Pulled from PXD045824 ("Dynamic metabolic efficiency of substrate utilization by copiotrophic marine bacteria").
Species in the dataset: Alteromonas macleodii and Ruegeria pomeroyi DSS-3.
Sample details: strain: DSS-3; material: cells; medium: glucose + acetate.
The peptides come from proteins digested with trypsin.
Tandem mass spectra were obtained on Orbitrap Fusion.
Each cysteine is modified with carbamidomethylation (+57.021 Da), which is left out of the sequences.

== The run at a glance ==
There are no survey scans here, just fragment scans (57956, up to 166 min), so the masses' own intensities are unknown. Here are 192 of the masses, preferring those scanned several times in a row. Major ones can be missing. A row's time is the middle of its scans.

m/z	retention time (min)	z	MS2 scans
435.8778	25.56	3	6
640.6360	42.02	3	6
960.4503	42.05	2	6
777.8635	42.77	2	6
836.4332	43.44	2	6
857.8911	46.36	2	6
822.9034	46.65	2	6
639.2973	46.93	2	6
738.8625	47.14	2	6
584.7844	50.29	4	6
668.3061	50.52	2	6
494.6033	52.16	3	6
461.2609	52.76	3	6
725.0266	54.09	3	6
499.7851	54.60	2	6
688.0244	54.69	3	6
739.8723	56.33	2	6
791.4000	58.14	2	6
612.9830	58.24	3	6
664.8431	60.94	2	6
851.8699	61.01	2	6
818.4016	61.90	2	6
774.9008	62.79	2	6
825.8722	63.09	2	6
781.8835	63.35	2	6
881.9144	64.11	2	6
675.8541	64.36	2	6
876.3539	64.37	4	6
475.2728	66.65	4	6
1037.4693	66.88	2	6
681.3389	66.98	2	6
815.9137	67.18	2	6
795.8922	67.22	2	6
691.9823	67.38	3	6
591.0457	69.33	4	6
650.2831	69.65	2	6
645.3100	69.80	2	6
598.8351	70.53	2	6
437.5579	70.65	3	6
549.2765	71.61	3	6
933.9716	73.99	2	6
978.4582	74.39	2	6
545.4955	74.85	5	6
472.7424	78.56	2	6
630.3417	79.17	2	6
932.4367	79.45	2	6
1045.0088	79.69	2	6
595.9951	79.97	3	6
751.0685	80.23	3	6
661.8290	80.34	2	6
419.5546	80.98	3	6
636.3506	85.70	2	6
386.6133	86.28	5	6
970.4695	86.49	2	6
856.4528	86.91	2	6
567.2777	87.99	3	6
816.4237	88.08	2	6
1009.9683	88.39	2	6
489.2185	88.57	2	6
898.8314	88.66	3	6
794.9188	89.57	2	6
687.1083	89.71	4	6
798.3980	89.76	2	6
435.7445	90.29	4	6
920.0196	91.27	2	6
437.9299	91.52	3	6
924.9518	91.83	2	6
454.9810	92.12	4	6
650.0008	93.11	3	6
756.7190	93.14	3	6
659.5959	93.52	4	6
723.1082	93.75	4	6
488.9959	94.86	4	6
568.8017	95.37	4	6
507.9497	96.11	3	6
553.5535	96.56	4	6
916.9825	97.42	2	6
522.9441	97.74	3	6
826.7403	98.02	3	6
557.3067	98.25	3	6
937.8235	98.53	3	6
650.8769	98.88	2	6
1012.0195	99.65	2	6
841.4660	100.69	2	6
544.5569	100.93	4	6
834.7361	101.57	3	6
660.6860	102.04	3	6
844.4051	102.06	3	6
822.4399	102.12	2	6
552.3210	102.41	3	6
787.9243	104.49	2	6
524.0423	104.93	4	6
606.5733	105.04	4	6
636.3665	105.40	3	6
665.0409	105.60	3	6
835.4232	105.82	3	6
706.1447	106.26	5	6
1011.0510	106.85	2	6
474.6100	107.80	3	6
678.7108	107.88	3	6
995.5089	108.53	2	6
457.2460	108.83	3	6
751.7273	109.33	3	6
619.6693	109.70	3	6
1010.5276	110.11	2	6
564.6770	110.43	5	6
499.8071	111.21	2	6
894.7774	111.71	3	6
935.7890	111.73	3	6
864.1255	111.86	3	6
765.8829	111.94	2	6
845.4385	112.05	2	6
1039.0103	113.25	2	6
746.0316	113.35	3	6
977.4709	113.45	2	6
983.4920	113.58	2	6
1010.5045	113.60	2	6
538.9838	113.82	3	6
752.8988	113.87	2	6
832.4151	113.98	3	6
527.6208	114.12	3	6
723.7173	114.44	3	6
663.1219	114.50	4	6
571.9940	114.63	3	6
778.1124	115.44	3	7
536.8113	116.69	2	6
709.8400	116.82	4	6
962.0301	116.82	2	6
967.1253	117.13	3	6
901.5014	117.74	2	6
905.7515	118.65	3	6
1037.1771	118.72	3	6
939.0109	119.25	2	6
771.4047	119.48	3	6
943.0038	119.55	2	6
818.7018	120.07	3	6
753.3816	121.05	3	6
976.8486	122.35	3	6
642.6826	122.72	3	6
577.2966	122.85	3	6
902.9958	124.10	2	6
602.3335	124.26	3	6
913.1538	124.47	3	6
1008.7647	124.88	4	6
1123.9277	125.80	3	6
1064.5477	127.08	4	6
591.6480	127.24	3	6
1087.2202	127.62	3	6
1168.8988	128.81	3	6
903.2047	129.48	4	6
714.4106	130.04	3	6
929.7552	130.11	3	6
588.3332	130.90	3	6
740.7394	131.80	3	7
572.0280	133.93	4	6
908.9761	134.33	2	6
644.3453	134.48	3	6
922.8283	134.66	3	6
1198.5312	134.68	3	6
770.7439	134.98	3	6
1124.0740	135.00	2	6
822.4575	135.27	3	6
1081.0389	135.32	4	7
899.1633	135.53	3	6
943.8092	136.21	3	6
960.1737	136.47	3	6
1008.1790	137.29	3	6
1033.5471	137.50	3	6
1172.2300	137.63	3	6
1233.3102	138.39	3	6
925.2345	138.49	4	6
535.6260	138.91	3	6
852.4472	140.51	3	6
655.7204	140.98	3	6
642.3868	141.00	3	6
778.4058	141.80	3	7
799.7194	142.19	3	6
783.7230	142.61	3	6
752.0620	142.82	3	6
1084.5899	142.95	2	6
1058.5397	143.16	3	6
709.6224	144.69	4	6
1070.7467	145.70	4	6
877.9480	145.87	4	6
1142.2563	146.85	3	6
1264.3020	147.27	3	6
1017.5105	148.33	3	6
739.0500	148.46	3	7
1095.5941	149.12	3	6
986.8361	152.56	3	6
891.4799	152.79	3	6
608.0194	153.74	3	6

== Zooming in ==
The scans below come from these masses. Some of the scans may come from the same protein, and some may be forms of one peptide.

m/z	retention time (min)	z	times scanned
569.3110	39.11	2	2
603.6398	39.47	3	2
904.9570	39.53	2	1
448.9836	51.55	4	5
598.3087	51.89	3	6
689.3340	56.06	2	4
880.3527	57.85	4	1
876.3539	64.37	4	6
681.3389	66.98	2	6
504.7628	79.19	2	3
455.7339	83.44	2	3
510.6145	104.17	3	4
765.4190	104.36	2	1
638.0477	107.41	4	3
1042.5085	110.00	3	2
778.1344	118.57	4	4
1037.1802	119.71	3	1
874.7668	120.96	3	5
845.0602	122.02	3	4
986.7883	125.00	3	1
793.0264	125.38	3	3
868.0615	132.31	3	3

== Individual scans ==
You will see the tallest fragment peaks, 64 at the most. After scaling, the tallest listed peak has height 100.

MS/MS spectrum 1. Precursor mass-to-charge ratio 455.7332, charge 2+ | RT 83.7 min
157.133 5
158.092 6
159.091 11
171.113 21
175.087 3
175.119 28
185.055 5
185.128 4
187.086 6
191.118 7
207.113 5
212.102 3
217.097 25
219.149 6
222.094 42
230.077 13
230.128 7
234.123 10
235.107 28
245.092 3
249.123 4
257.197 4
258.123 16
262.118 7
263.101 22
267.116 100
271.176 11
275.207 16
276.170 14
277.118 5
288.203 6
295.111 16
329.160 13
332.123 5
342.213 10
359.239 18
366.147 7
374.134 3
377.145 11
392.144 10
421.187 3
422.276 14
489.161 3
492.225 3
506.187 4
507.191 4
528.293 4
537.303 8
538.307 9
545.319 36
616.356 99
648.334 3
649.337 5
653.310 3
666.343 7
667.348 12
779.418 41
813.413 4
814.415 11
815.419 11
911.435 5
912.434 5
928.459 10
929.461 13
What it could be:
1. MYAWAIR - confident
Interpreted peaks:
- y1 +R, 175.119
- y2 +I, 288.203
- y3 +A, 359.239
- y4 +W, 545.319
- y5 +A, 616.356
- y6 +Y, 779.418
- b2 +MY, 295.111
- b3 +A, 366.147
- y1-NH3, 158.092
- y2-NH3, 271.176
- y3-NH3, 342.213
- y4-NH3, 528.293
- a2, 267.116
- internal AI-CO, 157.133
- internal AI, 185.128
- internal YA-CO, 207.113
- internal AW-CO, 230.128
- internal YA, 235.107
- internal AW, 258.123
- internal AWA, 329.160
- internal YAW, 421.187
- internal YAWA, 492.225
- imm W, 159.091

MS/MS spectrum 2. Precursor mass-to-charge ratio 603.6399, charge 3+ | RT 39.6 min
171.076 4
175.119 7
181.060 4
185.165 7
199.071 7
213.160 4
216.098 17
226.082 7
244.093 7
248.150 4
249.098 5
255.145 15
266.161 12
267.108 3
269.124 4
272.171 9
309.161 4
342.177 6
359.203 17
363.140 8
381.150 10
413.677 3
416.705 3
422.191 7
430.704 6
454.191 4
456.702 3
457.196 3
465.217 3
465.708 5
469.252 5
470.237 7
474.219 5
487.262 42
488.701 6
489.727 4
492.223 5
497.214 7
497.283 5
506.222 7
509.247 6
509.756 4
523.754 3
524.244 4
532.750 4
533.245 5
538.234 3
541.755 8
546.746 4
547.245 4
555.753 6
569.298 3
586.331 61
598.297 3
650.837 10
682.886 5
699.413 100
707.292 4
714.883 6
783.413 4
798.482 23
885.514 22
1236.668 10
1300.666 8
What it could be:
1. NEHKPGNM[+15.9949]SVLVQSPR - confident
Interpreted peaks:
- y1 +R, 175.119
- y2 +P, 272.171
- y3 +S, 359.203
- y4 +Q, 487.262
- y5 +V, 586.331
- y6 +L, 699.413
- y7 +V, 798.482
- y8 +S, 885.514
- y12, 1300.666
- y12++, 650.837
- y13++ +K, 714.883
- y14++ +H, 783.413
- b2 +NE, 244.093
- b3 +H, 381.150
- b4 +K, 509.247
- b9++, 506.222
- b10++ +V, 555.753
- y2-NH3, 255.145
- y3-NH3, 342.177
- y4-H2O, 469.252
- y4-NH3, 470.237
- y5-NH3, 569.298
- y12-CH4SO, 1236.668
- y13-CH4SO++, 682.886
- b2-H2O, 226.082
- b3-H2O, 363.140
- b4-NH3, 492.223
- b8-NH3++, 454.191
- b9-H2O++, 497.214
- b10-H2O++, 546.746
- b10-NH3++, 547.245
- a2, 216.098
- internal VL-CO, 185.165
- internal VL, 213.160
- internal EH-H2O, 249.098
- internal HK, 266.161
- internal EH, 267.108
- internal PGN, 269.124

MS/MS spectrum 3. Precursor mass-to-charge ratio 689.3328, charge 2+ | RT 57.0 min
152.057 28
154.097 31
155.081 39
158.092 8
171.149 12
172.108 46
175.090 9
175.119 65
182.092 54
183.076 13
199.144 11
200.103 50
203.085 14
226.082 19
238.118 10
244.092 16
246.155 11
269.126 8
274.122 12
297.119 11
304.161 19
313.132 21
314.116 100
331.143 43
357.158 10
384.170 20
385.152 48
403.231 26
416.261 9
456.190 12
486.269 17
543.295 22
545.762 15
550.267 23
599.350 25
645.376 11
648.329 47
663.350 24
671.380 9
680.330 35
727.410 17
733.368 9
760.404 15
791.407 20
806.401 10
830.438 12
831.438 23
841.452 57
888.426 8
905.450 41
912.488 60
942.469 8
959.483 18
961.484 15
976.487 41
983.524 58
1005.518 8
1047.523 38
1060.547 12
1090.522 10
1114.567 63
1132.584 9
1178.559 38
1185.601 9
What it could be:
1. QAMAANQLM[+15.9949]VER - confident
Interpreted peaks:
- y1 +R, 175.119
- y2 +E, 304.161
- y3 +V, 403.231
- y4 +M[+15.9949], 550.267
- y5 +L, 663.350
- y6 +Q, 791.407
- y7 +N, 905.450
- y8 +A, 976.487
- y9 +A, 1047.523
- y10 +M, 1178.559
- b2 +QA, 200.103
- b3 +M, 331.143
- y1-NH3, 158.092
- y4-CH4SO, 486.269
- y5-CH4SO, 599.350
- y6-CH4SO, 727.410
- y7-CH4SO, 841.452
- y7-NH3, 888.426
- y8-CH4SO, 912.488
- y9-CH4SO, 983.524
- y10-CH4SO, 1114.567
- y11-CH4SO, 1185.601
- b2-H2O, 182.092
- b2-NH3, 183.076
- b3-H2O, 313.132
- b3-NH3, 314.116
- b4-H2O, 384.170
- b4-NH3, 385.152
- b5-NH3, 456.190
- a2, 172.108
- precursor-H2O++, 680.330
- internal AM-CO, 175.090
- internal AM, 203.085
- internal AMA, 274.122

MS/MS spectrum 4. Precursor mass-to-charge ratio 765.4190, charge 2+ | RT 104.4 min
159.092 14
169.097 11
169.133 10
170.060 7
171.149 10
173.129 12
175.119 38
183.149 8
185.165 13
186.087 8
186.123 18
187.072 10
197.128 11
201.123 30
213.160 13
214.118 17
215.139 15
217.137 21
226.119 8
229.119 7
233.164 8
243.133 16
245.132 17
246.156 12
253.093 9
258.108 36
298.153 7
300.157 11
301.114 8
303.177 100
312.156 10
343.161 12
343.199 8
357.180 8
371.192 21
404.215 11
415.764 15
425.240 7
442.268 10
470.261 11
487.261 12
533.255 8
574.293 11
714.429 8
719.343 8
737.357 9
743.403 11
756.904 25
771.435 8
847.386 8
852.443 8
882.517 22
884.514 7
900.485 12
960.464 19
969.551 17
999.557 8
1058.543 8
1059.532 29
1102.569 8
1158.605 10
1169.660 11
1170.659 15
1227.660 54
What it could be:
1. TGLRTLEEVLDARG - probable
Interpreted peaks:
- y3 +ARG, 303.177
- y10, 1102.569
- b7, 771.435
- b8 +E, 900.485
- b9 +V, 999.557
- b11 +LD, 1227.660
- y7-H2O++, 371.192
- precursor-NH3++, 756.904
- internal LDA, 300.157

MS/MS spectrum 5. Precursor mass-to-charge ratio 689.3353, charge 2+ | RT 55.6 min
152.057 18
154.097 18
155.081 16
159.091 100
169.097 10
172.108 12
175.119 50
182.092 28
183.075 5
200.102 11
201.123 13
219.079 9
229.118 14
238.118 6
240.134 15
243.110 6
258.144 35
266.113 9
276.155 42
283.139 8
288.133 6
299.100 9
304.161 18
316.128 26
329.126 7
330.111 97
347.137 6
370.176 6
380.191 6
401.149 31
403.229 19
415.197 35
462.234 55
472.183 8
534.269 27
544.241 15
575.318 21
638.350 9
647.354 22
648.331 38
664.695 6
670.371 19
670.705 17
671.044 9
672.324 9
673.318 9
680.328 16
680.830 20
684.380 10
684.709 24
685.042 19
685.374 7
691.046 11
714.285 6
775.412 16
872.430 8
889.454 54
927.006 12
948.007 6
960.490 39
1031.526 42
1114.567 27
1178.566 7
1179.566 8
The same precursor as scan 3. A modification may sit on another residue here, which would move the fragments between the two sites. Shared peaks include that scan's b2, y1, y2, y3 and y10.
What it could be:
1. QAM[+15.9949]AANQLMVER - confident
Interpreted peaks:
- y1 +R, 175.119
- y2 +E, 304.161
- y3 +V, 403.229
- y4 +M, 534.269
- y5 +L, 647.354
- y6 +Q, 775.412
- y7 +N, 889.454
- y8 +A, 960.490
- y9 +A, 1031.526
- y10 +M[+15.9949], 1178.566
- b2 +QA, 200.102
- b3 +M[+15.9949], 347.137
- y7-NH3, 872.430
- y10-CH4SO, 1114.567
- b2-H2O, 182.092
- b2-NH3, 183.075
- b3-CH4SO, 283.139
- b3-H2O, 329.126
- b3-NH3, 330.111
- b4-NH3, 401.149
- b5-NH3, 472.183
- b7-NH3, 714.285
- a2, 172.108
- precursor-H2O++, 680.328
- internal VE-CO, 201.123
- internal AM[+15.9949], 219.079
- internal VE, 229.118
- internal NQ, 243.110
- precursor-H2O++ 13C, 680.830
- y10 13C, 1179.566

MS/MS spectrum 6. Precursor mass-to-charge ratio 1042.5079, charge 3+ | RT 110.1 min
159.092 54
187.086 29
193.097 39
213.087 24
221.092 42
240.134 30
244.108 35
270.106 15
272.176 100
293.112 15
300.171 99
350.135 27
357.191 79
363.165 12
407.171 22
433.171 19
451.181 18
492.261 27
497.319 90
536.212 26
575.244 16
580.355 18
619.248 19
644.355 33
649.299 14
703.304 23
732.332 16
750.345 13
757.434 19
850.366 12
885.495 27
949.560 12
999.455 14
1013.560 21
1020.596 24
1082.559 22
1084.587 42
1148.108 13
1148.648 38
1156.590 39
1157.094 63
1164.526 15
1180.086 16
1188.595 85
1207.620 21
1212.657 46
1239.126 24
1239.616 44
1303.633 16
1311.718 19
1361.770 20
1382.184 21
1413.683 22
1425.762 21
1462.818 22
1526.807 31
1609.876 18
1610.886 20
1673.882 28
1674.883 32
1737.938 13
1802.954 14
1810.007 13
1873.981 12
What it could be:
1. IWGYETPDGSFAQFTNVQAQQLM[+15.9949]PRPK - confident
Interpreted peaks:
- y4, 497.319
- y5 +M[+15.9949], 644.355
- y6 +L, 757.434
- y7 +Q, 885.495
- y8 +Q, 1013.560
- y9 +A, 1084.587
- y10 +Q, 1212.657
- y11 +V, 1311.718
- y12 +N, 1425.762
- y13 +T, 1526.807
- y14 +F, 1673.882
- y19++, 1082.559
- y21++ +PD, 1188.595
- y22++ +T, 1239.126
- y23++ +E, 1303.633
- y25++ +GY, 1413.683
- b2 +IW, 300.171
- b3 +G, 357.191
- b5 +YE, 649.299
- b6 +T, 750.345
- y5-CH4SO, 580.355
- y8-CH4SO, 949.560
- y9-CH4SO, 1020.596
- y10-CH4SO, 1148.648
- y12-CH4SO, 1361.770
- y13-CH4SO, 1462.818
- y14-CH4SO, 1609.876
- y15-CH4SO, 1737.938
- y21-CH4SO++, 1156.590
- y21-NH3++, 1180.086
- b6-H2O, 732.332
- a2, 272.176
- internal GY-CO, 193.097
- internal PD, 213.087
- internal GY, 221.092
- internal WG, 244.108
- internal PDG, 270.106
- internal YE, 293.112
- internal GYE, 350.135
- internal FTN, 363.165
- internal WGY, 407.171
- internal GYET, 451.181
- internal WGYE, 536.212
- internal PDGSFA, 575.244
- imm W, 159.092
- y21-CH4SO++ 13C, 1157.094
- y14-CH4SO 13C, 1610.886
- y14 13C, 1674.883

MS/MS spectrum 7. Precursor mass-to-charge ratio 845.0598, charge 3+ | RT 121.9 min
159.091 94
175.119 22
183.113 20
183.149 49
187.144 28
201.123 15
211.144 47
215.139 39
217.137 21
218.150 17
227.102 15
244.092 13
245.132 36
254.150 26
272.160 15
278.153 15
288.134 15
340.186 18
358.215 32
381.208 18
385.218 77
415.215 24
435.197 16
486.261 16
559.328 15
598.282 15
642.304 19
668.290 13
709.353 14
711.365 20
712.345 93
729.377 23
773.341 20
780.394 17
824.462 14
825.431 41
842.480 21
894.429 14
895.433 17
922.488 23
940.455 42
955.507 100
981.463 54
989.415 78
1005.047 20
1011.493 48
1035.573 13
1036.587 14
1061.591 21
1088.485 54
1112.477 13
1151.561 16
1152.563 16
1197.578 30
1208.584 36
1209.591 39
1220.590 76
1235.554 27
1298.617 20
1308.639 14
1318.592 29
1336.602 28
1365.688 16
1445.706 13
What it could be:
1. RLDPCMSEVFTWADLPEAHMK - confident
Interpreted peaks:
- y2 +MK, 278.153
- y3 +H, 415.215
- y6 +PEA, 712.345
- y7 +L, 825.431
- y8 +D, 940.455
- y9 +A, 1011.493
- y10 +W, 1197.578
- y11 +T, 1298.617
- y12 +F, 1445.706
- b3 +RLD, 385.218
- b5 +PC, 642.304
- b6 +M, 773.341
- b8 +SE, 989.415
- b9 +V, 1088.485
- b10 +F, 1235.554
- b11 +T, 1336.602
- b11-H2O, 1318.592
- internal LPE, 340.186
- internal PEAH, 435.197
- imm W, 159.091
Apparently also in the isolation window: LSALTDGAIPLIGVGGISNAEQAYAK [z=3] - b2 201.123, y2 218.150, b3 272.160, y6 709.353, b8 729.377, y7 780.394, y8 894.429, y9 981.463, y11 1151.561, y12 1208.584

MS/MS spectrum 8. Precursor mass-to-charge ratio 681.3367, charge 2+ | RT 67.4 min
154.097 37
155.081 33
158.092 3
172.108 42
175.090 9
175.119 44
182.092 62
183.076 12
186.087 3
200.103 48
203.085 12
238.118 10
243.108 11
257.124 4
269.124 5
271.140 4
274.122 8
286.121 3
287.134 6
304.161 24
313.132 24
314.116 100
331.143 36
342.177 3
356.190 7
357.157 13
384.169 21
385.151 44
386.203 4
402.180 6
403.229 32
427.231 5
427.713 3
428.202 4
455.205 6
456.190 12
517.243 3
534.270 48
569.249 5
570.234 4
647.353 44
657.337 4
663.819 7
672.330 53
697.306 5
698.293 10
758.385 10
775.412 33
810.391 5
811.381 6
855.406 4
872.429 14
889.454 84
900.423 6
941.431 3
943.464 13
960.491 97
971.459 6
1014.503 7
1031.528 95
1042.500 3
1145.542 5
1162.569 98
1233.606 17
Relative to scan 3, this peptide measures about 15.99 Da lighter. Recurring here: scan 3's b2, b3, y1, y2 and y3. Moved by the same mass: scan 3's y4 to 534.270, y5 to 647.353, y6 to 775.412, y7 to 889.454, y8 to 960.491.
What it could be:
1. QAMAANQLMVER - confident
Interpreted peaks:
- y1 +R, 175.119
- y2 +E, 304.161
- y3 +V, 403.229
- y4 +M, 534.270
- y5 +L, 647.353
- y6 +Q, 775.412
- y7 +N, 889.454
- y8 +A, 960.491
- y9 +A, 1031.528
- y10 +M, 1162.569
- y11 +A, 1233.606
- b2 +QA, 200.103
- b3 +M, 331.143
- b4 +A, 402.180
- y1-NH3, 158.092
- y2-NH3, 287.134
- y3-NH3, 386.203
- y4-NH3, 517.243
- y6-NH3, 758.385
- y7-NH3, 872.429
- y8-NH3, 943.464
- y9-NH3, 1014.503
- y10-NH3, 1145.542
- b2-H2O, 182.092
- b2-NH3, 183.076
- b3-H2O, 313.132
- b3-NH3, 314.116
- b4-H2O, 384.169
- b4-NH3, 385.151
- b5-H2O, 455.205
- b5-NH3, 456.190
- b6-H2O, 569.249
- b6-NH3, 570.234
- b7-H2O, 697.306
- b7-NH3, 698.293
- b8-H2O, 810.391
- b8-NH3, 811.381
- b9-H2O, 941.431
- a2, 172.108
- precursor-H2O++, 672.330
- internal AM-CO, 175.090
- internal AN, 186.087
- internal AM, 203.085
- internal NQ, 243.108
- internal AAN, 257.124
- internal AMA, 274.122
- internal NQL, 356.190
- internal ANQL, 427.231

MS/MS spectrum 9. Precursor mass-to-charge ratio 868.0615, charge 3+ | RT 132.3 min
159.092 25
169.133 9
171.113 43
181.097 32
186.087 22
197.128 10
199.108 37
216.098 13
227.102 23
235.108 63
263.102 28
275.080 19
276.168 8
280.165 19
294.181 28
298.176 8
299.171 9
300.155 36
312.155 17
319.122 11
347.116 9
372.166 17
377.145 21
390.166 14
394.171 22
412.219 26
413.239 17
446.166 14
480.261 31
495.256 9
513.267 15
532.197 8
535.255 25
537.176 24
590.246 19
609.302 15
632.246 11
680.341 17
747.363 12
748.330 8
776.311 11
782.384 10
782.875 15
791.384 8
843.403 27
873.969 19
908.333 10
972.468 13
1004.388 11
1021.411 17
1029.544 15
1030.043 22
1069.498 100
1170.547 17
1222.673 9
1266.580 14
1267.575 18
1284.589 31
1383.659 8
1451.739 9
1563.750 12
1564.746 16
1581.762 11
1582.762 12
What it could be:
1. DFNCWGQLPTVNTPEYAEWFK - confident
Interpreted peaks:
- y2 +FK, 294.181
- y3 +W, 480.261
- y4 +E, 609.302
- y5 +A, 680.341
- y6 +Y, 843.403
- y8 +PE, 1069.498
- y8++, 535.255
- y9 +T, 1170.547
- y10 +N, 1284.589
- y11 +V, 1383.659
- y13 +PT, 1581.762
- y13++, 791.384
- b2 +DF, 263.102
- b3 +N, 377.145
- b4 +C, 537.176
- b7 +WGQ, 908.333
- b8 +L, 1021.411
- y2-H2O, 276.168
- y10-H2O, 1266.580
- y13-H2O, 1563.750
- y13-H2O++, 782.384
- y13-NH3++, 782.875
- b8-NH3, 1004.388
- a2, 235.108
- internal PT-H2O, 181.097
- internal GQ, 186.087
- internal PT, 199.108
- internal NT, 216.098
- internal PE, 227.102
- internal NC, 275.080
- internal PTV-H2O, 280.165
- internal PTV, 298.176
- internal GQL, 299.171
- internal CW-CO, 319.122
- internal CW, 347.116
- internal WGQ, 372.166
- internal PEY, 390.166
- internal PTVN, 412.219
- internal PTVNT, 513.267
- internal CWGQ, 532.197
- internal PEYAE, 590.246
- imm W, 159.092
- y10-H2O 13C, 1267.575
- y13-H2O 13C, 1564.746
- y13 13C, 1582.762
Apparently also in the isolation window: AVELMPVDPVVNDHLGDVLWAVGR [z=3] - b2 171.113, b3 300.155, b4 413.239, y11 1222.673, y13 1451.739

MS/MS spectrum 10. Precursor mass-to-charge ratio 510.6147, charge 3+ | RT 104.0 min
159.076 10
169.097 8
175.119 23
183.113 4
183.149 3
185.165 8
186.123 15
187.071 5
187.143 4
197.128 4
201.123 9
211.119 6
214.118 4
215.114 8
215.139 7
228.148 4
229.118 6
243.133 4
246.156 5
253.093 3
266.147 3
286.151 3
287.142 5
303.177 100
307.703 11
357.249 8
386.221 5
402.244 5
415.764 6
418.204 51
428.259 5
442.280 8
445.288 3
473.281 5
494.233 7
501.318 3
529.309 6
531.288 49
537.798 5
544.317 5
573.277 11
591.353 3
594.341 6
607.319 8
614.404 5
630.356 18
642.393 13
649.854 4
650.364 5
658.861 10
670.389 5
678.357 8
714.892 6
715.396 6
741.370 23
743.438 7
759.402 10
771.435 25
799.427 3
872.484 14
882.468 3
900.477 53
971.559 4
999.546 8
The same neutral mass as scan 4, at another charge and at about the same time. Recurring here: that scan's b7, b8, b9 and y3.
What it could be:
1. TGLRTLEEVLDARG - confident
Interpreted peaks:
- y3 +ARG, 303.177
- y4 +D, 418.204
- y5 +L, 531.288
- y5++, 266.147
- y6 +V, 630.356
- y7 +E, 759.402
- y13++, 714.892
- b2 +TG, 159.076
- b4 +LR, 428.259
- b5 +T, 529.309
- b6 +L, 642.393
- b7 +E, 771.435
- b7++, 386.221
- b8 +E, 900.477
- b9 +V, 999.546
- b12++ +LDA, 649.854
- y2-NH3, 215.114
- y3-NH3, 286.151
- b8-H2O, 882.468
- a7, 743.438
- a8, 872.484
- internal DA, 187.071
- internal TL-CO, 187.143
- internal TL-H2O, 197.128
- internal EV-CO, 201.123
- internal TL, 215.139
- internal EV, 229.118
- internal LE, 243.133
- y13++ 13C, 715.396

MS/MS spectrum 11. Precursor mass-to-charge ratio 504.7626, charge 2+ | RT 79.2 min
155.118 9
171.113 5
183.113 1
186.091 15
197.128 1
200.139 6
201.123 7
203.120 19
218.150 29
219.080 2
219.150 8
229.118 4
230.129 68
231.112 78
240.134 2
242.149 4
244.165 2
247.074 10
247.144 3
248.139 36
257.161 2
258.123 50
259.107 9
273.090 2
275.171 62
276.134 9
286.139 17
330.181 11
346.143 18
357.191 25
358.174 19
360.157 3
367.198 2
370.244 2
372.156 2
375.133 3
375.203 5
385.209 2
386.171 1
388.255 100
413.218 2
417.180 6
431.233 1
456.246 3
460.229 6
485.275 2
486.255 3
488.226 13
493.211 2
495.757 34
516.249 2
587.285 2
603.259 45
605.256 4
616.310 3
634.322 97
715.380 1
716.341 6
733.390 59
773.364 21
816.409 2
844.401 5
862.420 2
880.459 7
What it could be:
1. QFVMDLGAK - confident
Interpreted peaks:
- y2 +AK, 218.150
- y3 +G, 275.171
- y4 +L, 388.255
- y6 +MD, 634.322
- y7 +V, 733.390
- y7++, 367.198
- y8 +F, 880.459
- b2 +QF, 276.134
- b3 +V, 375.203
- b8, 862.420
- y2-H2O, 200.139
- y2-NH3, 201.123
- y3-H2O, 257.161
- y4-H2O, 370.244
- y5-H2O, 485.275
- y5-NH3, 486.255
- y6-H2O, 616.310
- y7-H2O, 715.380
- b2-H2O, 258.123
- b2-NH3, 259.107
- b3-H2O, 357.191
- b3-NH3, 358.174
- b5-H2O, 603.259
- b6-H2O, 716.341
- b7-H2O, 773.364
- b8-H2O, 844.401
- a2, 248.139
- precursor-H2O++, 495.757
- internal LG, 171.113
- internal MD-CO, 219.080
- internal FV-CO, 219.150
- internal DL, 229.118
- internal LGA, 242.149
- internal MD, 247.074
- internal FV, 247.144
- internal DLG, 286.139
- internal VMD, 346.143
- internal MDL, 360.157
- internal MDLG, 417.180
- internal FVMD, 493.211

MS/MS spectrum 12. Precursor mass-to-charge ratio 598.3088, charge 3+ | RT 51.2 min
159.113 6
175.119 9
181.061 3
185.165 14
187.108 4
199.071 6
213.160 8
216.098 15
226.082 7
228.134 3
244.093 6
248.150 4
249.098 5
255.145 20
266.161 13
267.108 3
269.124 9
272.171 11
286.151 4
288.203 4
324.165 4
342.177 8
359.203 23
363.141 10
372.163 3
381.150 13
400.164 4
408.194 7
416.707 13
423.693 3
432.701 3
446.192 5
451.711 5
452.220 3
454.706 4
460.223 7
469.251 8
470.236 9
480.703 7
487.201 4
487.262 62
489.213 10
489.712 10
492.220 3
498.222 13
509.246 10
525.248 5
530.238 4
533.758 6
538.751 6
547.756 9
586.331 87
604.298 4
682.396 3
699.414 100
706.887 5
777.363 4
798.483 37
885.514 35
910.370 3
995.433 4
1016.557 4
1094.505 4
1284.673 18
Compared with scan 2, the neutral mass is about 15.99 Da lighter. Recurring here: scan 2's y1, y2, y3, y4, y5, y6, y7 and y8. Moved by the same mass, divided by the ion's charge: scan 2's b9++ to 498.222, b10++ to 547.756, y12 to 1284.673, y13++ to 706.887.
What it could be:
1. NEHKPGNMSVLVQSPR - confident
Interpreted peaks:
- y1 +R, 175.119
- y2 +P, 272.171
- y3 +S, 359.203
- y4 +Q, 487.262
- y5 +V, 586.331
- y6 +L, 699.414
- y7 +V, 798.483
- y8 +S, 885.514
- y9 +M, 1016.557
- y12 +PGN, 1284.673
- y13++ +K, 706.887
- b2 +NE, 244.093
- b3 +H, 381.150
- b4 +K, 509.246
- b7 +PGN, 777.363
- b8++ +M, 454.706
- b9 +S, 995.433
- b9++, 498.222
- b10 +V, 1094.505
- b10++, 547.756
- b11++ +L, 604.298
- y2-NH3, 255.145
- y3-NH3, 342.177
- y4-H2O, 469.251
- y4-NH3, 470.236
- b2-H2O, 226.082
- b3-H2O, 363.141
- b4-NH3, 492.220
- b8-NH3++, 446.192
- b9-H2O++, 489.213
- b9-NH3++, 489.712
- b10-H2O++, 538.751
- a2, 216.098
- internal SV-CO, 159.113
- internal VL-CO, 185.165
- internal SV, 187.108
- internal VL, 213.160
- internal VQ, 228.134
- internal EH-H2O, 249.098
- internal HK, 266.161
- internal EH, 267.108
- internal PGN, 269.124
- internal PGNM, 400.164

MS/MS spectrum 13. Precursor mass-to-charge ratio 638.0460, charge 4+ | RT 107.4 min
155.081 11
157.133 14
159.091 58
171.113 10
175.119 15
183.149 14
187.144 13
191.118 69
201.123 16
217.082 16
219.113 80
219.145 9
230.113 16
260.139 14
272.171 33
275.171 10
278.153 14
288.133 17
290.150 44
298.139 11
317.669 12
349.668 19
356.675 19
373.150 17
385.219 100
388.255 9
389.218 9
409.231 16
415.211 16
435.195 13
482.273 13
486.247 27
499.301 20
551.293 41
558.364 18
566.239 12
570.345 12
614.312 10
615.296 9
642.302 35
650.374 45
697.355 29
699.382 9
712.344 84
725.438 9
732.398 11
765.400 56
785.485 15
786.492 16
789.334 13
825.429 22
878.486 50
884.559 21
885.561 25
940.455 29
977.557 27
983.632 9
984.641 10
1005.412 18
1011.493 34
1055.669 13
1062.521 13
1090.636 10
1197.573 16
Against scan 7, the neutral mass is about 16.00 Da heavier. The peaks in common include that scan's b5, y2, y3, y6, y7, y8, y9 and y10. Shifted by that mass: scan 7's b6 to 789.334, b8 to 1005.412.
What it could be:
1. RLDPCM[+15.9949]SEVFTWADLPEAHMK - confident
Interpreted peaks:
- y2 +MK, 278.153
- y3 +H, 415.211
- y4 +A, 486.247
- y5 +E, 615.296
- y6 +P, 712.344
- y6++, 356.675
- y7 +L, 825.429
- y8 +D, 940.455
- y9 +A, 1011.493
- y10 +W, 1197.573
- b3 +RLD, 385.219
- b4 +P, 482.273
- b5 +C, 642.302
- b6 +M[+15.9949], 789.334
- b8 +SE, 1005.412
- a5, 614.312
- internal PEA, 298.139
- internal WAD, 373.150
- internal PEAH, 435.195
- internal PEAHM, 566.239
- imm W, 159.091
Apparently also in the isolation window: FATQSGPMLVIDGALHPR [z=3] - y1 175.119, b2 219.113, y2 272.171, y3 409.231, y6 650.374, y7 765.400, y8 878.486, y9 977.557, y10 1090.636

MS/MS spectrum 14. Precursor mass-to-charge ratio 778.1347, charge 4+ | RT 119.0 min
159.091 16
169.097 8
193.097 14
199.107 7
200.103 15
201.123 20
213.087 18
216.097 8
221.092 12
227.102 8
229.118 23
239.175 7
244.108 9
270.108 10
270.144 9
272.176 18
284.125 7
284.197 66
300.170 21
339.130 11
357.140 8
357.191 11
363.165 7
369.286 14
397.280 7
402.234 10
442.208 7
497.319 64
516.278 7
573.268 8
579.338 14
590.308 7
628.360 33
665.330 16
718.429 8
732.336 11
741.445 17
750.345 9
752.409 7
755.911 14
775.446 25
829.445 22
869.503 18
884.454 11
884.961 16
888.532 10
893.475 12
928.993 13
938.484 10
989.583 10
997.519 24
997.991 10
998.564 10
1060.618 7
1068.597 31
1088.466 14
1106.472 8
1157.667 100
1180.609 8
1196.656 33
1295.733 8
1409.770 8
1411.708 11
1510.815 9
Against scan 6, this peptide measures about 15.99 Da lighter. Recurring here: that scan's b2, b3, b6 and y4. Shifted by that mass: scan 6's y5 to 628.360, y6 to 741.445, y7 to 869.503, y9 to 1068.597, y10 to 1196.656.
What it could be:
1. IWGYETPDGSFAQFTNVQAQQLMPRPK - confident
Interpreted peaks:
- y4, 497.319
- y5 +M, 628.360
- y6 +L, 741.445
- y7 +Q, 869.503
- y9 +AQ, 1068.597
- y10 +Q, 1196.656
- y11 +V, 1295.733
- y12 +N, 1409.770
- y13 +T, 1510.815
- y13++, 755.911
- y14++ +F, 829.445
- y15++ +Q, 893.475
- y16++ +A, 928.993
- b2 +IW, 300.170
- b3 +G, 357.191
- b6 +YET, 750.345
- b10, 1106.472
- y15-NH3++, 884.961
- b6-H2O, 732.336
- b10-H2O, 1088.466
- a2, 272.176
- internal GY-CO, 193.097
- internal TP, 199.107
- internal AQ, 200.103
- internal PD, 213.087
- internal TN, 216.097
- internal GY, 221.092
- internal WG, 244.108
- internal PDG, 270.108
- internal PDGS, 357.140
- internal FTN, 363.165
- imm W, 159.091
Apparently also in the isolation window: EVLPEGWLSADTVWHVNPTGK [z=3] - b2 229.118, y4 402.234, y5 516.278, y7 752.409, y8 938.484

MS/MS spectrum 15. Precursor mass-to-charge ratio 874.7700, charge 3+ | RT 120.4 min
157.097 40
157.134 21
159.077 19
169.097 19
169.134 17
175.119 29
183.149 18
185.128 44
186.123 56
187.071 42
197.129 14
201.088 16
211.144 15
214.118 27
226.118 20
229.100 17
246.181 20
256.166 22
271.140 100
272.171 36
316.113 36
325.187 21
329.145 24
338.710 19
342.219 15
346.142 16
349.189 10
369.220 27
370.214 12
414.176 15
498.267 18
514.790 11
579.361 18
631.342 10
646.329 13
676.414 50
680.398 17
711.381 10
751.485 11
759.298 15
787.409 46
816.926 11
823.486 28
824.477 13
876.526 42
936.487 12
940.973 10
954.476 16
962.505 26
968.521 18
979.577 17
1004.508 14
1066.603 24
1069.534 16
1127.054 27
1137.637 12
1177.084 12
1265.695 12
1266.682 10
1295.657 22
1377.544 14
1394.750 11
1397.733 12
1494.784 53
What it could be:
1. GVNVDMVFEHPGESTFPVSTFVVK - probable
Interpreted peaks:
- y2 +VK, 246.181
- y6, 680.398
- y8 +PV, 876.526
- y13, 1397.733
- y14 +P, 1494.784
- y17++ +FEH, 954.476
- y19++ +MV, 1069.534
- y20++ +D, 1127.054
- b2 +GV, 157.097
- b3 +N, 271.140
- internal NVD, 329.145
- internal VDM, 346.142
- internal FEH, 414.176
- internal PVSTFV, 631.342

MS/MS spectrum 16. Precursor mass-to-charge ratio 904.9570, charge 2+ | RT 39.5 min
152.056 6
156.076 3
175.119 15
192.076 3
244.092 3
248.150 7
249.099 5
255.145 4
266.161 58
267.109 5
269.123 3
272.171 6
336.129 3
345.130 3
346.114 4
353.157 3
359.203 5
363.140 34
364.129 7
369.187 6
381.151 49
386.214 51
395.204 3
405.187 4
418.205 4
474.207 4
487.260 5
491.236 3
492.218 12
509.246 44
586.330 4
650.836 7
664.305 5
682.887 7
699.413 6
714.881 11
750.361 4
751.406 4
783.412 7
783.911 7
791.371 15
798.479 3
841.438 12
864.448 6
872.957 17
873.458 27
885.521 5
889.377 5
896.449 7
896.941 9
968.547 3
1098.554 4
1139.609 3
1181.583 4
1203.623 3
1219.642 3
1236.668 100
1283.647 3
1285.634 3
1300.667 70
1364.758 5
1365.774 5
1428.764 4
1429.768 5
The same neutral mass as scan 2, in a different charge state and at about the same time. Recurring here: that scan's y5, y6, y7, y8, y12, y12++, y13++ and y14++.
What it could be:
1. NEHKPGNM[+15.9949]SVLVQSPR - confident
Interpreted peaks:
- y1 +R, 175.119
- y2 +P, 272.171
- y3 +S, 359.203
- y4 +Q, 487.260
- y5 +V, 586.330
- y6 +L, 699.413
- y7 +V, 798.479
- y8 +S, 885.521
- y11 +GNM[+15.9949], 1203.623
- y12 +P, 1300.667
- y12++, 650.836
- y13 +K, 1428.764
- y13++, 714.881
- y14++ +H, 783.412
- b2 +NE, 244.092
- b3 +H, 381.151
- b4 +K, 509.246
- y2-NH3, 255.145
- y9-CH4SO, 968.547
- y11-CH4SO, 1139.609
- y12-CH4SO, 1236.668
- y12-NH3, 1283.647
- y13-CH4SO, 1364.758
- y13-CH4SO++, 682.887
- b3-H2O, 363.140
- b3-NH3, 364.129
- b4-H2O, 491.236
- b4-NH3, 492.218
- a3, 353.157
- precursor-CH4SO++, 872.957
- precursor-NH3++, 896.449
- internal EH-H2O, 249.099
- internal HK, 266.161
- internal EH, 267.109
- internal PGN, 269.123
- internal EHK, 395.204
- y14++ 13C, 783.911
- precursor-CH4SO++ 13C, 873.458
- y13 13C, 1429.768

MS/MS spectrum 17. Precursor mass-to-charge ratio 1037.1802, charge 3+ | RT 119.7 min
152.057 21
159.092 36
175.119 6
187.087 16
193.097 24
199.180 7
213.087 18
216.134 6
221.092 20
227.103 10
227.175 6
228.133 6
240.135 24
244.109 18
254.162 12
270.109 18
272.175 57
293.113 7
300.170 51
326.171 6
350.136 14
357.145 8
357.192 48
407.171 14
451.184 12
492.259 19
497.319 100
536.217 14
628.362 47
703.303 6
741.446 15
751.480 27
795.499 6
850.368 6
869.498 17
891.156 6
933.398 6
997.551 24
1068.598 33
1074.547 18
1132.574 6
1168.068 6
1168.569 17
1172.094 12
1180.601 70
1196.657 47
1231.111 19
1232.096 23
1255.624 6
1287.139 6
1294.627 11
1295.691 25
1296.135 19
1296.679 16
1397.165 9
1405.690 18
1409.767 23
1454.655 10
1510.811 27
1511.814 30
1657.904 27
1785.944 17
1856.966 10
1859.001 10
The same neutral mass as scan 14, at another charge. Recurring here: scan 14's y4, y5, y6, y7, y9, y10, y12 and y13.
What it could be:
1. IWGYETPDGSFAQFTNVQAQQLMPRPK - confident
Interpreted peaks:
- y4, 497.319
- y5 +M, 628.362
- y6 +L, 741.446
- y7 +Q, 869.498
- y8 +Q, 997.551
- y9 +A, 1068.598
- y10 +Q, 1196.657
- y12 +NV, 1409.767
- y13 +T, 1510.811
- y14 +F, 1657.904
- y15 +Q, 1785.944
- y16 +A, 1856.966
- y19++ +GSF, 1074.547
- y21++ +PD, 1180.601
- y22++ +T, 1231.111
- y25++ +GYE, 1405.690
- b2 +IW, 300.170
- b3 +G, 357.192
- y21-NH3++, 1172.094
- y23-NH3++, 1287.139
- y25-NH3++, 1397.165
- a2, 272.175
- internal GY-CO, 193.097
- internal PD, 213.087
- internal GY, 221.092
- internal VQ, 228.133
- internal WG, 244.109
- internal PR, 254.162
- internal PDG, 270.109
- internal YE, 293.113
- internal GYE, 350.136
- internal WGY, 407.171
- internal GYET, 451.184
- internal WGYE, 536.217
- imm W, 159.092
- y13 13C, 1511.814

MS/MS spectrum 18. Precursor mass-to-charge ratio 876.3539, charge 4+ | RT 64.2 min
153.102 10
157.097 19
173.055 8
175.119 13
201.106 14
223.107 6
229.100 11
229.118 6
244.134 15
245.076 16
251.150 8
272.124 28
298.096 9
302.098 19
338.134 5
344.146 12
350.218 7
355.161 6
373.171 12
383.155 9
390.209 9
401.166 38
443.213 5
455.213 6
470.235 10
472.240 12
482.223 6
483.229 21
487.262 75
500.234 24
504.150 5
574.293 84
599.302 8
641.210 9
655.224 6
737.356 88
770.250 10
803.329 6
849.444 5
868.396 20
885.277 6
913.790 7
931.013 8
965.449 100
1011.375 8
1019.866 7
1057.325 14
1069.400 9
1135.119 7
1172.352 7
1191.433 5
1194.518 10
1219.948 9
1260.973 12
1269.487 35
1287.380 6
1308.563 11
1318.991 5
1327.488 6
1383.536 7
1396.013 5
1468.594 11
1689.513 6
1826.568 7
What it could be:
1. VGDEVVIHCNQDDGDDEHCNGGDPMYSPSQR - confident
Interpreted peaks:
- y1 +R, 175.119
- y3 +SQ, 390.209
- y4 +P, 487.262
- y4++, 244.134
- y5 +S, 574.293
- y6 +Y, 737.356
- y7 +M, 868.396
- y8 +P, 965.449
- y8++, 483.229
- y11 +GGD, 1194.518
- y12 +N, 1308.563
- y13 +C, 1468.594
- y14++ +H, 803.329
- y23++, 1327.488
- y24++ +H, 1396.013
- y24+++, 931.013
- y30+++, 1135.119
- b2 +VG, 157.097
- b3 +D, 272.124
- b4 +E, 401.166
- b5 +V, 500.234
- b6 +V, 599.302
- b8 +IH, 849.444
- b23++, 1269.487
- b25++ +PM, 1383.536
- y4-NH3, 470.235
- b4-H2O, 383.155
- b5-H2O, 482.223
- b23-NH3++, 1260.973
- a4, 373.171
- a5, 472.240
- internal GD, 173.055
- internal PM-CO, 201.106
- internal PM, 229.100
- internal EV, 229.118
- internal DE, 245.076
- internal IH, 251.150
- internal HC, 298.096
- internal GDE, 302.098
- internal DEV, 344.146
- internal VIH, 350.218
- internal DEVV, 443.213

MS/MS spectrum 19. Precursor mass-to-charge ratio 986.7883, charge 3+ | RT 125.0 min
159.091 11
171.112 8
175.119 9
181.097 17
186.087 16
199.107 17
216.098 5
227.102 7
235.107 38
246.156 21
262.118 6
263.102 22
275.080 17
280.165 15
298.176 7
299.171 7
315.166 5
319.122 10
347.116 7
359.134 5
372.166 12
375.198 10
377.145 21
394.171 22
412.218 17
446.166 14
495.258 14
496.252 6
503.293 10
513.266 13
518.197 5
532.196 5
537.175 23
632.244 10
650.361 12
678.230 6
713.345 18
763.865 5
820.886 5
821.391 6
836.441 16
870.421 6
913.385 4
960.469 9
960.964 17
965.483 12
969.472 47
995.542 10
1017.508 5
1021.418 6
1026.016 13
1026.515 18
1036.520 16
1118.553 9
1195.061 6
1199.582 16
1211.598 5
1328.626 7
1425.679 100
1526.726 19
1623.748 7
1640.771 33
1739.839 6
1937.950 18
Against scan 9, this peptide measures about 356.18 Da heavier. Recurring here: scan 9's b2, b3, b4 and b8. Moved by the same mass: that scan's y2 to 650.361 (y5 here), y3 to 836.441 (y6 here), y4 to 965.483 (y7 here), y5 to 1036.520 (y8 here), y6 to 1199.582 (y9 here).
What it could be:
1. DFNCWGQLPTVNTPEYAEWFKEAR - confident
Interpreted peaks:
- y1 +R, 175.119
- y2 +A, 246.156
- y3 +E, 375.198
- y4 +K, 503.293
- y5 +F, 650.361
- y6 +W, 836.441
- y7 +E, 965.483
- y8 +A, 1036.520
- y9 +Y, 1199.582
- y10 +E, 1328.626
- y11 +P, 1425.679
- y11++, 713.345
- y12 +T, 1526.726
- y12++, 763.865
- y13 +N, 1640.771
- y13++, 820.886
- y14 +V, 1739.839
- y14++, 870.421
- y16 +PT, 1937.950
- y16++, 969.472
- y17++ +L, 1026.016
- y19++ +GQ, 1118.553
- y20++ +W, 1211.598
- b2 +DF, 263.102
- b3 +N, 377.145
- b4 +C, 537.175
- b8, 1021.418
- y13-NH3, 1623.748
- y16-H2O++, 960.469
- y16-NH3++, 960.964
- y17-NH3++, 1017.508
- b3-H2O, 359.134
- a2, 235.107
- internal PT-CO, 171.112
- internal PT-H2O, 181.097
- internal GQ, 186.087
- internal PT, 199.107
- internal NT, 216.098
- internal PE, 227.102
- internal FN, 262.118
- internal NC, 275.080
- internal PTV-H2O, 280.165
- internal PTV, 298.176
- internal GQL, 299.171
- internal TVN, 315.166
- internal CW-CO, 319.122
- internal CW, 347.116
- internal WGQ, 372.166
- internal PTVN, 412.218
- internal PTVNT, 513.266
- internal CWGQ, 532.196
- imm W, 159.091
- y13++ 13C, 821.391
- y17++ 13C, 1026.515

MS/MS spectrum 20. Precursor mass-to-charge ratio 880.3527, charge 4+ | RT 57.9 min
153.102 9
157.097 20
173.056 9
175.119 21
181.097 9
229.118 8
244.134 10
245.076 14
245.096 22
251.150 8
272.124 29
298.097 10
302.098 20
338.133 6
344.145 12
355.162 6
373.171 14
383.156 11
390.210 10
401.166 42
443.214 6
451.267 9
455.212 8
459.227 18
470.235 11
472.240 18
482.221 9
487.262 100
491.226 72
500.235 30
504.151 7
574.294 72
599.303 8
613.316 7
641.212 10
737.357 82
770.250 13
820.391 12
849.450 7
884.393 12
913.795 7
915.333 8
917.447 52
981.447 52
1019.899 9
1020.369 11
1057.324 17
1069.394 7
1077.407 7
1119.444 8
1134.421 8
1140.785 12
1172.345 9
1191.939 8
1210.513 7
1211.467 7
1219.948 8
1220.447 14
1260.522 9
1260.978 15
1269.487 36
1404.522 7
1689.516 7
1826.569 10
Against scan 18, the neutral mass is about 16.00 Da heavier. The peaks in common include scan 18's b8, b23++, y1, y3, y4, y4++, y5 and y6. Shifted by that mass, divided by the ion's charge: scan 18's y7 to 884.393, y8 to 981.447, y8++ to 491.226, y11 to 1210.513.
What it could be:
1. VGDEVVIHCNQDDGDDEHCNGGDPM[+15.9949]YSPSQR - confident
Interpreted peaks:
- y1 +R, 175.119
- y3 +SQ, 390.210
- y4 +P, 487.262
- y4++, 244.134
- y5 +S, 574.294
- y6 +Y, 737.357
- y7 +M[+15.9949], 884.393
- y8 +P, 981.447
- y8++, 491.226
- y11 +GGD, 1210.513
- y20++, 1134.421
- b2 +VG, 157.097
- b3 +D, 272.124
- b4 +E, 401.166
- b5 +V, 500.235
- b6 +V, 599.303
- b8 +IH, 849.450
- b23++, 1269.487
- y4-NH3, 470.235
- y7-CH4SO, 820.391
- y8-CH4SO, 917.447
- y8-CH4SO++, 459.227
- b4-H2O, 383.156
- b5-H2O, 482.221
- a4, 373.171
- a5, 472.240
- internal GD, 173.056
- internal EV, 229.118
- internal DE, 245.076
- internal PM[+15.9949], 245.096
- internal IH, 251.150
- internal HC, 298.097
- internal GDE, 302.098
- internal DEV, 344.145
- internal DEVV, 443.214

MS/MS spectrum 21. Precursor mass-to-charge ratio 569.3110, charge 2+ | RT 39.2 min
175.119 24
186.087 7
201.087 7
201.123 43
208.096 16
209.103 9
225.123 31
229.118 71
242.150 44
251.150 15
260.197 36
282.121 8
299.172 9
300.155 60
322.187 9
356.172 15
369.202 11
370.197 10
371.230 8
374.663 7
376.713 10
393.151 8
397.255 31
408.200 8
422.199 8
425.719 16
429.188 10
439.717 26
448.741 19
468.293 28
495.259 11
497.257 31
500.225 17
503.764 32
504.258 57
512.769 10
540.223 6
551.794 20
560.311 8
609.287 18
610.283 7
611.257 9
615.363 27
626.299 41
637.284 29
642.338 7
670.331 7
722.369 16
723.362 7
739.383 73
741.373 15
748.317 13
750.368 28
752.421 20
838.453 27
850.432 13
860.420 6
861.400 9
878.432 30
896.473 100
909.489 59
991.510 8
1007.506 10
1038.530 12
What it could be:
1. LQGSHFAHLK - confident
Interpreted peaks:
- y2 +LK, 260.197
- y3 +H, 397.255
- y4 +A, 468.293
- y5 +F, 615.363
- y6 +H, 752.421
- y6++, 376.713
- y8 +GS, 896.473
- y8++, 448.741
- y9++ +Q, 512.769
- b2 +LQ, 242.150
- b3 +G, 299.172
- b6 +SHF, 670.331
- b7 +A, 741.373
- b8 +H, 878.432
- b8++, 439.717
- b9 +L, 991.510
- y9-NH3, 1007.506
- y9-H2O++, 503.764
- y9-NH3++, 504.258
- b2-NH3, 225.123
- b7-H2O, 723.362
- b8-H2O, 860.420
- b8-NH3, 861.400
- a6, 642.338
- a8, 850.432
- precursor-H2O++, 560.311
- internal QG, 186.087
- internal AH, 209.103
- internal HL, 251.150
- internal GSH, 282.121
- internal AHL, 322.187
- internal HFA, 356.172
- internal GSHF, 429.188

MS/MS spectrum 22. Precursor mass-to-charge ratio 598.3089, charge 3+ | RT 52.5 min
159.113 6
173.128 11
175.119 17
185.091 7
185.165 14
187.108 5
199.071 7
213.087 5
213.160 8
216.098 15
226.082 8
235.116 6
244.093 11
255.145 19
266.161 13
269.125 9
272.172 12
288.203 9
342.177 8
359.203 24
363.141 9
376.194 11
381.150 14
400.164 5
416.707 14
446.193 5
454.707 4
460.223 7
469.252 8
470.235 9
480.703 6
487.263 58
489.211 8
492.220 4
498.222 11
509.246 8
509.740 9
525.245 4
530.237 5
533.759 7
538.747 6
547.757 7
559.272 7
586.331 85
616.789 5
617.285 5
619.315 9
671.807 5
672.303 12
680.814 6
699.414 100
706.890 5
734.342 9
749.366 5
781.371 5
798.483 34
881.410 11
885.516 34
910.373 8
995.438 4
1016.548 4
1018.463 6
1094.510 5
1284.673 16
Same precursor as scan 12. Shared peaks include that scan's y4, y5, y6, y7, y8, y9, y12 and y13++.
What it could be:
1. NEHKPGNMSVLVQSPR - confident
Interpreted peaks:
- y1 +R, 175.119
- y2 +P, 272.172
- y3 +S, 359.203
- y4 +Q, 487.263
- y5 +V, 586.331
- y6 +L, 699.414
- y7 +V, 798.483
- y8 +S, 885.516
- y9 +M, 1016.548
- y12 +PGN, 1284.673
- y13++ +K, 706.890
- b2 +NE, 244.093
- b3 +H, 381.150
- b4 +K, 509.246
- b8++, 454.707
- b9 +S, 995.438
- b9++, 498.222
- b10 +V, 1094.510
- b10++, 547.757
- y2-NH3, 255.145
- y3-NH3, 342.177
- y4-H2O, 469.252
- y4-NH3, 470.235
- b2-H2O, 226.082
- b3-H2O, 363.141
- b4-NH3, 492.220
- b8-NH3++, 446.193
- b10-H2O++, 538.747
- a2, 216.098
- internal SV-CO, 159.113
- internal SP, 185.091
- internal VL-CO, 185.165
- internal SV, 187.108
- internal VL, 213.160
- internal HK, 266.161
- internal PGN, 269.125
- internal PGNM, 400.164

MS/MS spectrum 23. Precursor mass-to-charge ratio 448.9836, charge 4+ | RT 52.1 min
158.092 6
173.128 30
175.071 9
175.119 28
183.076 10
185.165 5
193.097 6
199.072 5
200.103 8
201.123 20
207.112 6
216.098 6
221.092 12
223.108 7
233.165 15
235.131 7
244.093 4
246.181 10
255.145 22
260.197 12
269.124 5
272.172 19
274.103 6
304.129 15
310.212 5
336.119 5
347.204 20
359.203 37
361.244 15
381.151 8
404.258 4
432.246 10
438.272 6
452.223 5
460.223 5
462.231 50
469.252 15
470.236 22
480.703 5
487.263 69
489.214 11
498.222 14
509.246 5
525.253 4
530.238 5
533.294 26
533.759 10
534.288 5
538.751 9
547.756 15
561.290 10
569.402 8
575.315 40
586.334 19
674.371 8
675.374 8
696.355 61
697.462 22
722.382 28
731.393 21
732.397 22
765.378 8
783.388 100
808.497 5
Same neutral mass as scan 22, in a different charge state and at about the same time. The peaks in common include scan 22's b4, b9++, b10++, y1, y2, y3, y4 and y5.
What it could be:
1. NEHKPGNMSVLVQSPR - confident
Interpreted peaks:
- y1 +R, 175.119
- y2 +P, 272.172
- y3 +S, 359.203
- y4 +Q, 487.263
- y5 +V, 586.334
- b2 +NE, 244.093
- b3 +H, 381.151
- b4 +K, 509.246
- b9++, 498.222
- b10++ +V, 547.756
- y1-NH3, 158.092
- y2-NH3, 255.145
- y4-H2O, 469.252
- y4-NH3, 470.236
- y4-H2O++, 235.131
- b9-H2O++, 489.214
- b10-H2O++, 538.751
- a2, 216.098
- internal PGN, 269.124

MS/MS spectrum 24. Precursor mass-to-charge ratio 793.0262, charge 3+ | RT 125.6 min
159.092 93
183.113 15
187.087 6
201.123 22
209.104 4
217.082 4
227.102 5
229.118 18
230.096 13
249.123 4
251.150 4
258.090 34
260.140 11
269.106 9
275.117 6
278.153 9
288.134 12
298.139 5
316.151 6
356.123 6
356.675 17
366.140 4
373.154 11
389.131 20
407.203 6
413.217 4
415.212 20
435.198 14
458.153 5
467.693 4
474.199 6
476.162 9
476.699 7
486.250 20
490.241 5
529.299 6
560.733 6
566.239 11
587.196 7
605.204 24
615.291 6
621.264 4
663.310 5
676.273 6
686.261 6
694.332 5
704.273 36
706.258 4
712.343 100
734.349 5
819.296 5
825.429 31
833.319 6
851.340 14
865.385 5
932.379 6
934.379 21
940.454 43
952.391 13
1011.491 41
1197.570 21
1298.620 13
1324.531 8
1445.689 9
Compared with scan 7, the neutral mass is about 156.10 Da lighter. The peaks in common include scan 7's y3, y6, y7, y8, y9, y10, y11 and y12. Moved by the same mass: scan 7's b3 to 229.118 (b2 here), b8 to 833.319 (b7 here), b9 to 932.379 (b8 here).
What it could be:
1. LDPCMSEVFTWADLPEAHMK - confident
Interpreted peaks:
- y2 +MK, 278.153
- y3 +H, 415.212
- y4 +A, 486.250
- y5 +E, 615.291
- y6 +P, 712.343
- y6++, 356.675
- y7 +L, 825.429
- y7++, 413.217
- y8 +D, 940.454
- y9 +A, 1011.491
- y10 +W, 1197.570
- y11 +T, 1298.620
- y12 +F, 1445.689
- b2 +LD, 229.118
- b6, 704.273
- b7 +E, 833.319
- b8 +V, 932.379
- y6-H2O, 694.332
- b6-H2O, 686.261
- a2, 201.123
- internal AH, 209.104
- internal SE, 217.082
- internal PE, 227.102
- internal PC-CO, 230.096
- internal FT, 249.123
- internal PC, 258.090
- internal TW-CO, 260.140
- internal HM, 269.106
- internal TW, 288.134
- internal PEA, 298.139
- internal SEV, 316.151
- internal PCM, 389.131
- internal PEAH, 435.198
- internal TWAD, 474.199
- internal PCMS, 476.162
- internal PEAHM, 566.239
- internal PCMSE, 605.204
- imm W, 159.092

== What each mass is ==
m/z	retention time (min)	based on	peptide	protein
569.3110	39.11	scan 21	LQGSHFAHLK	ccrA
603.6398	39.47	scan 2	NEHKPGNM[+15.9949]SVLVQSPR	ccrA
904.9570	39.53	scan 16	NEHKPGNM[+15.9949]SVLVQSPR	ccrA
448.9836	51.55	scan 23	NEHKPGNMSVLVQSPR	ccrA
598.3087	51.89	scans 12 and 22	NEHKPGNMSVLVQSPR	ccrA
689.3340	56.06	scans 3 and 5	QAMAANQLM[+15.9949]VER	ccrA
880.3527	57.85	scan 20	VGDEVVIHCNQDDGDDEHCNGGDPM[+15.9949]YSPSQR	ccrA
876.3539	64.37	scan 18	VGDEVVIHCNQDDGDDEHCNGGDPMYSPSQR	ccrA
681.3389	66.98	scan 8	QAMAANQLMVER	ccrA
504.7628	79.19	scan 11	QFVMDLGAK	ccrA
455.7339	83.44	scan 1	MYAWAIR	ccrA
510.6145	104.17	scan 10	TGLRTLEEVLDARG	ccrA
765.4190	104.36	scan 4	TGLRTLEEVLDARG	ccrA
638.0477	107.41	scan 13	RLDPCM[+15.9949]SEVFTWADLPEAHMK	ccrA
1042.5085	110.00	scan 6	IWGYETPDGSFAQFTNVQAQQLM[+15.9949]PRPK	ccrA
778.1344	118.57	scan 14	IWGYETPDGSFAQFTNVQAQQLMPRPK	ccrA
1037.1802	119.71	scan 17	IWGYETPDGSFAQFTNVQAQQLMPRPK	ccrA
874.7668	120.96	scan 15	GVNVDMVFEHPGESTFPVSTFVVK	ccrA
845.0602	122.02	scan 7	RLDPCMSEVFTWADLPEAHMK	ccrA
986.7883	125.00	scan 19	DFNCWGQLPTVNTPEYAEWFKEAR	ccrA
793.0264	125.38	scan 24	LDPCMSEVFTWADLPEAHMK	ccrA
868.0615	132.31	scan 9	DFNCWGQLPTVNTPEYAEWFK	ccrA

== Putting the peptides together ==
- Scans 1, 2, 3, 4, 5, 6, 7, 8, 9, 10, 11, 12, 13, 14, 15, 16, 17, 18, 19, 20, 21, 22, 23 and 24: 13 peptides of Crotonyl-CoA reductase (ccrA, Q5LXF6). These scans cover residues 35-41, 122-179, 249-257, 264-287, 300-323, 353-395 and 399-428 of its 428 residues.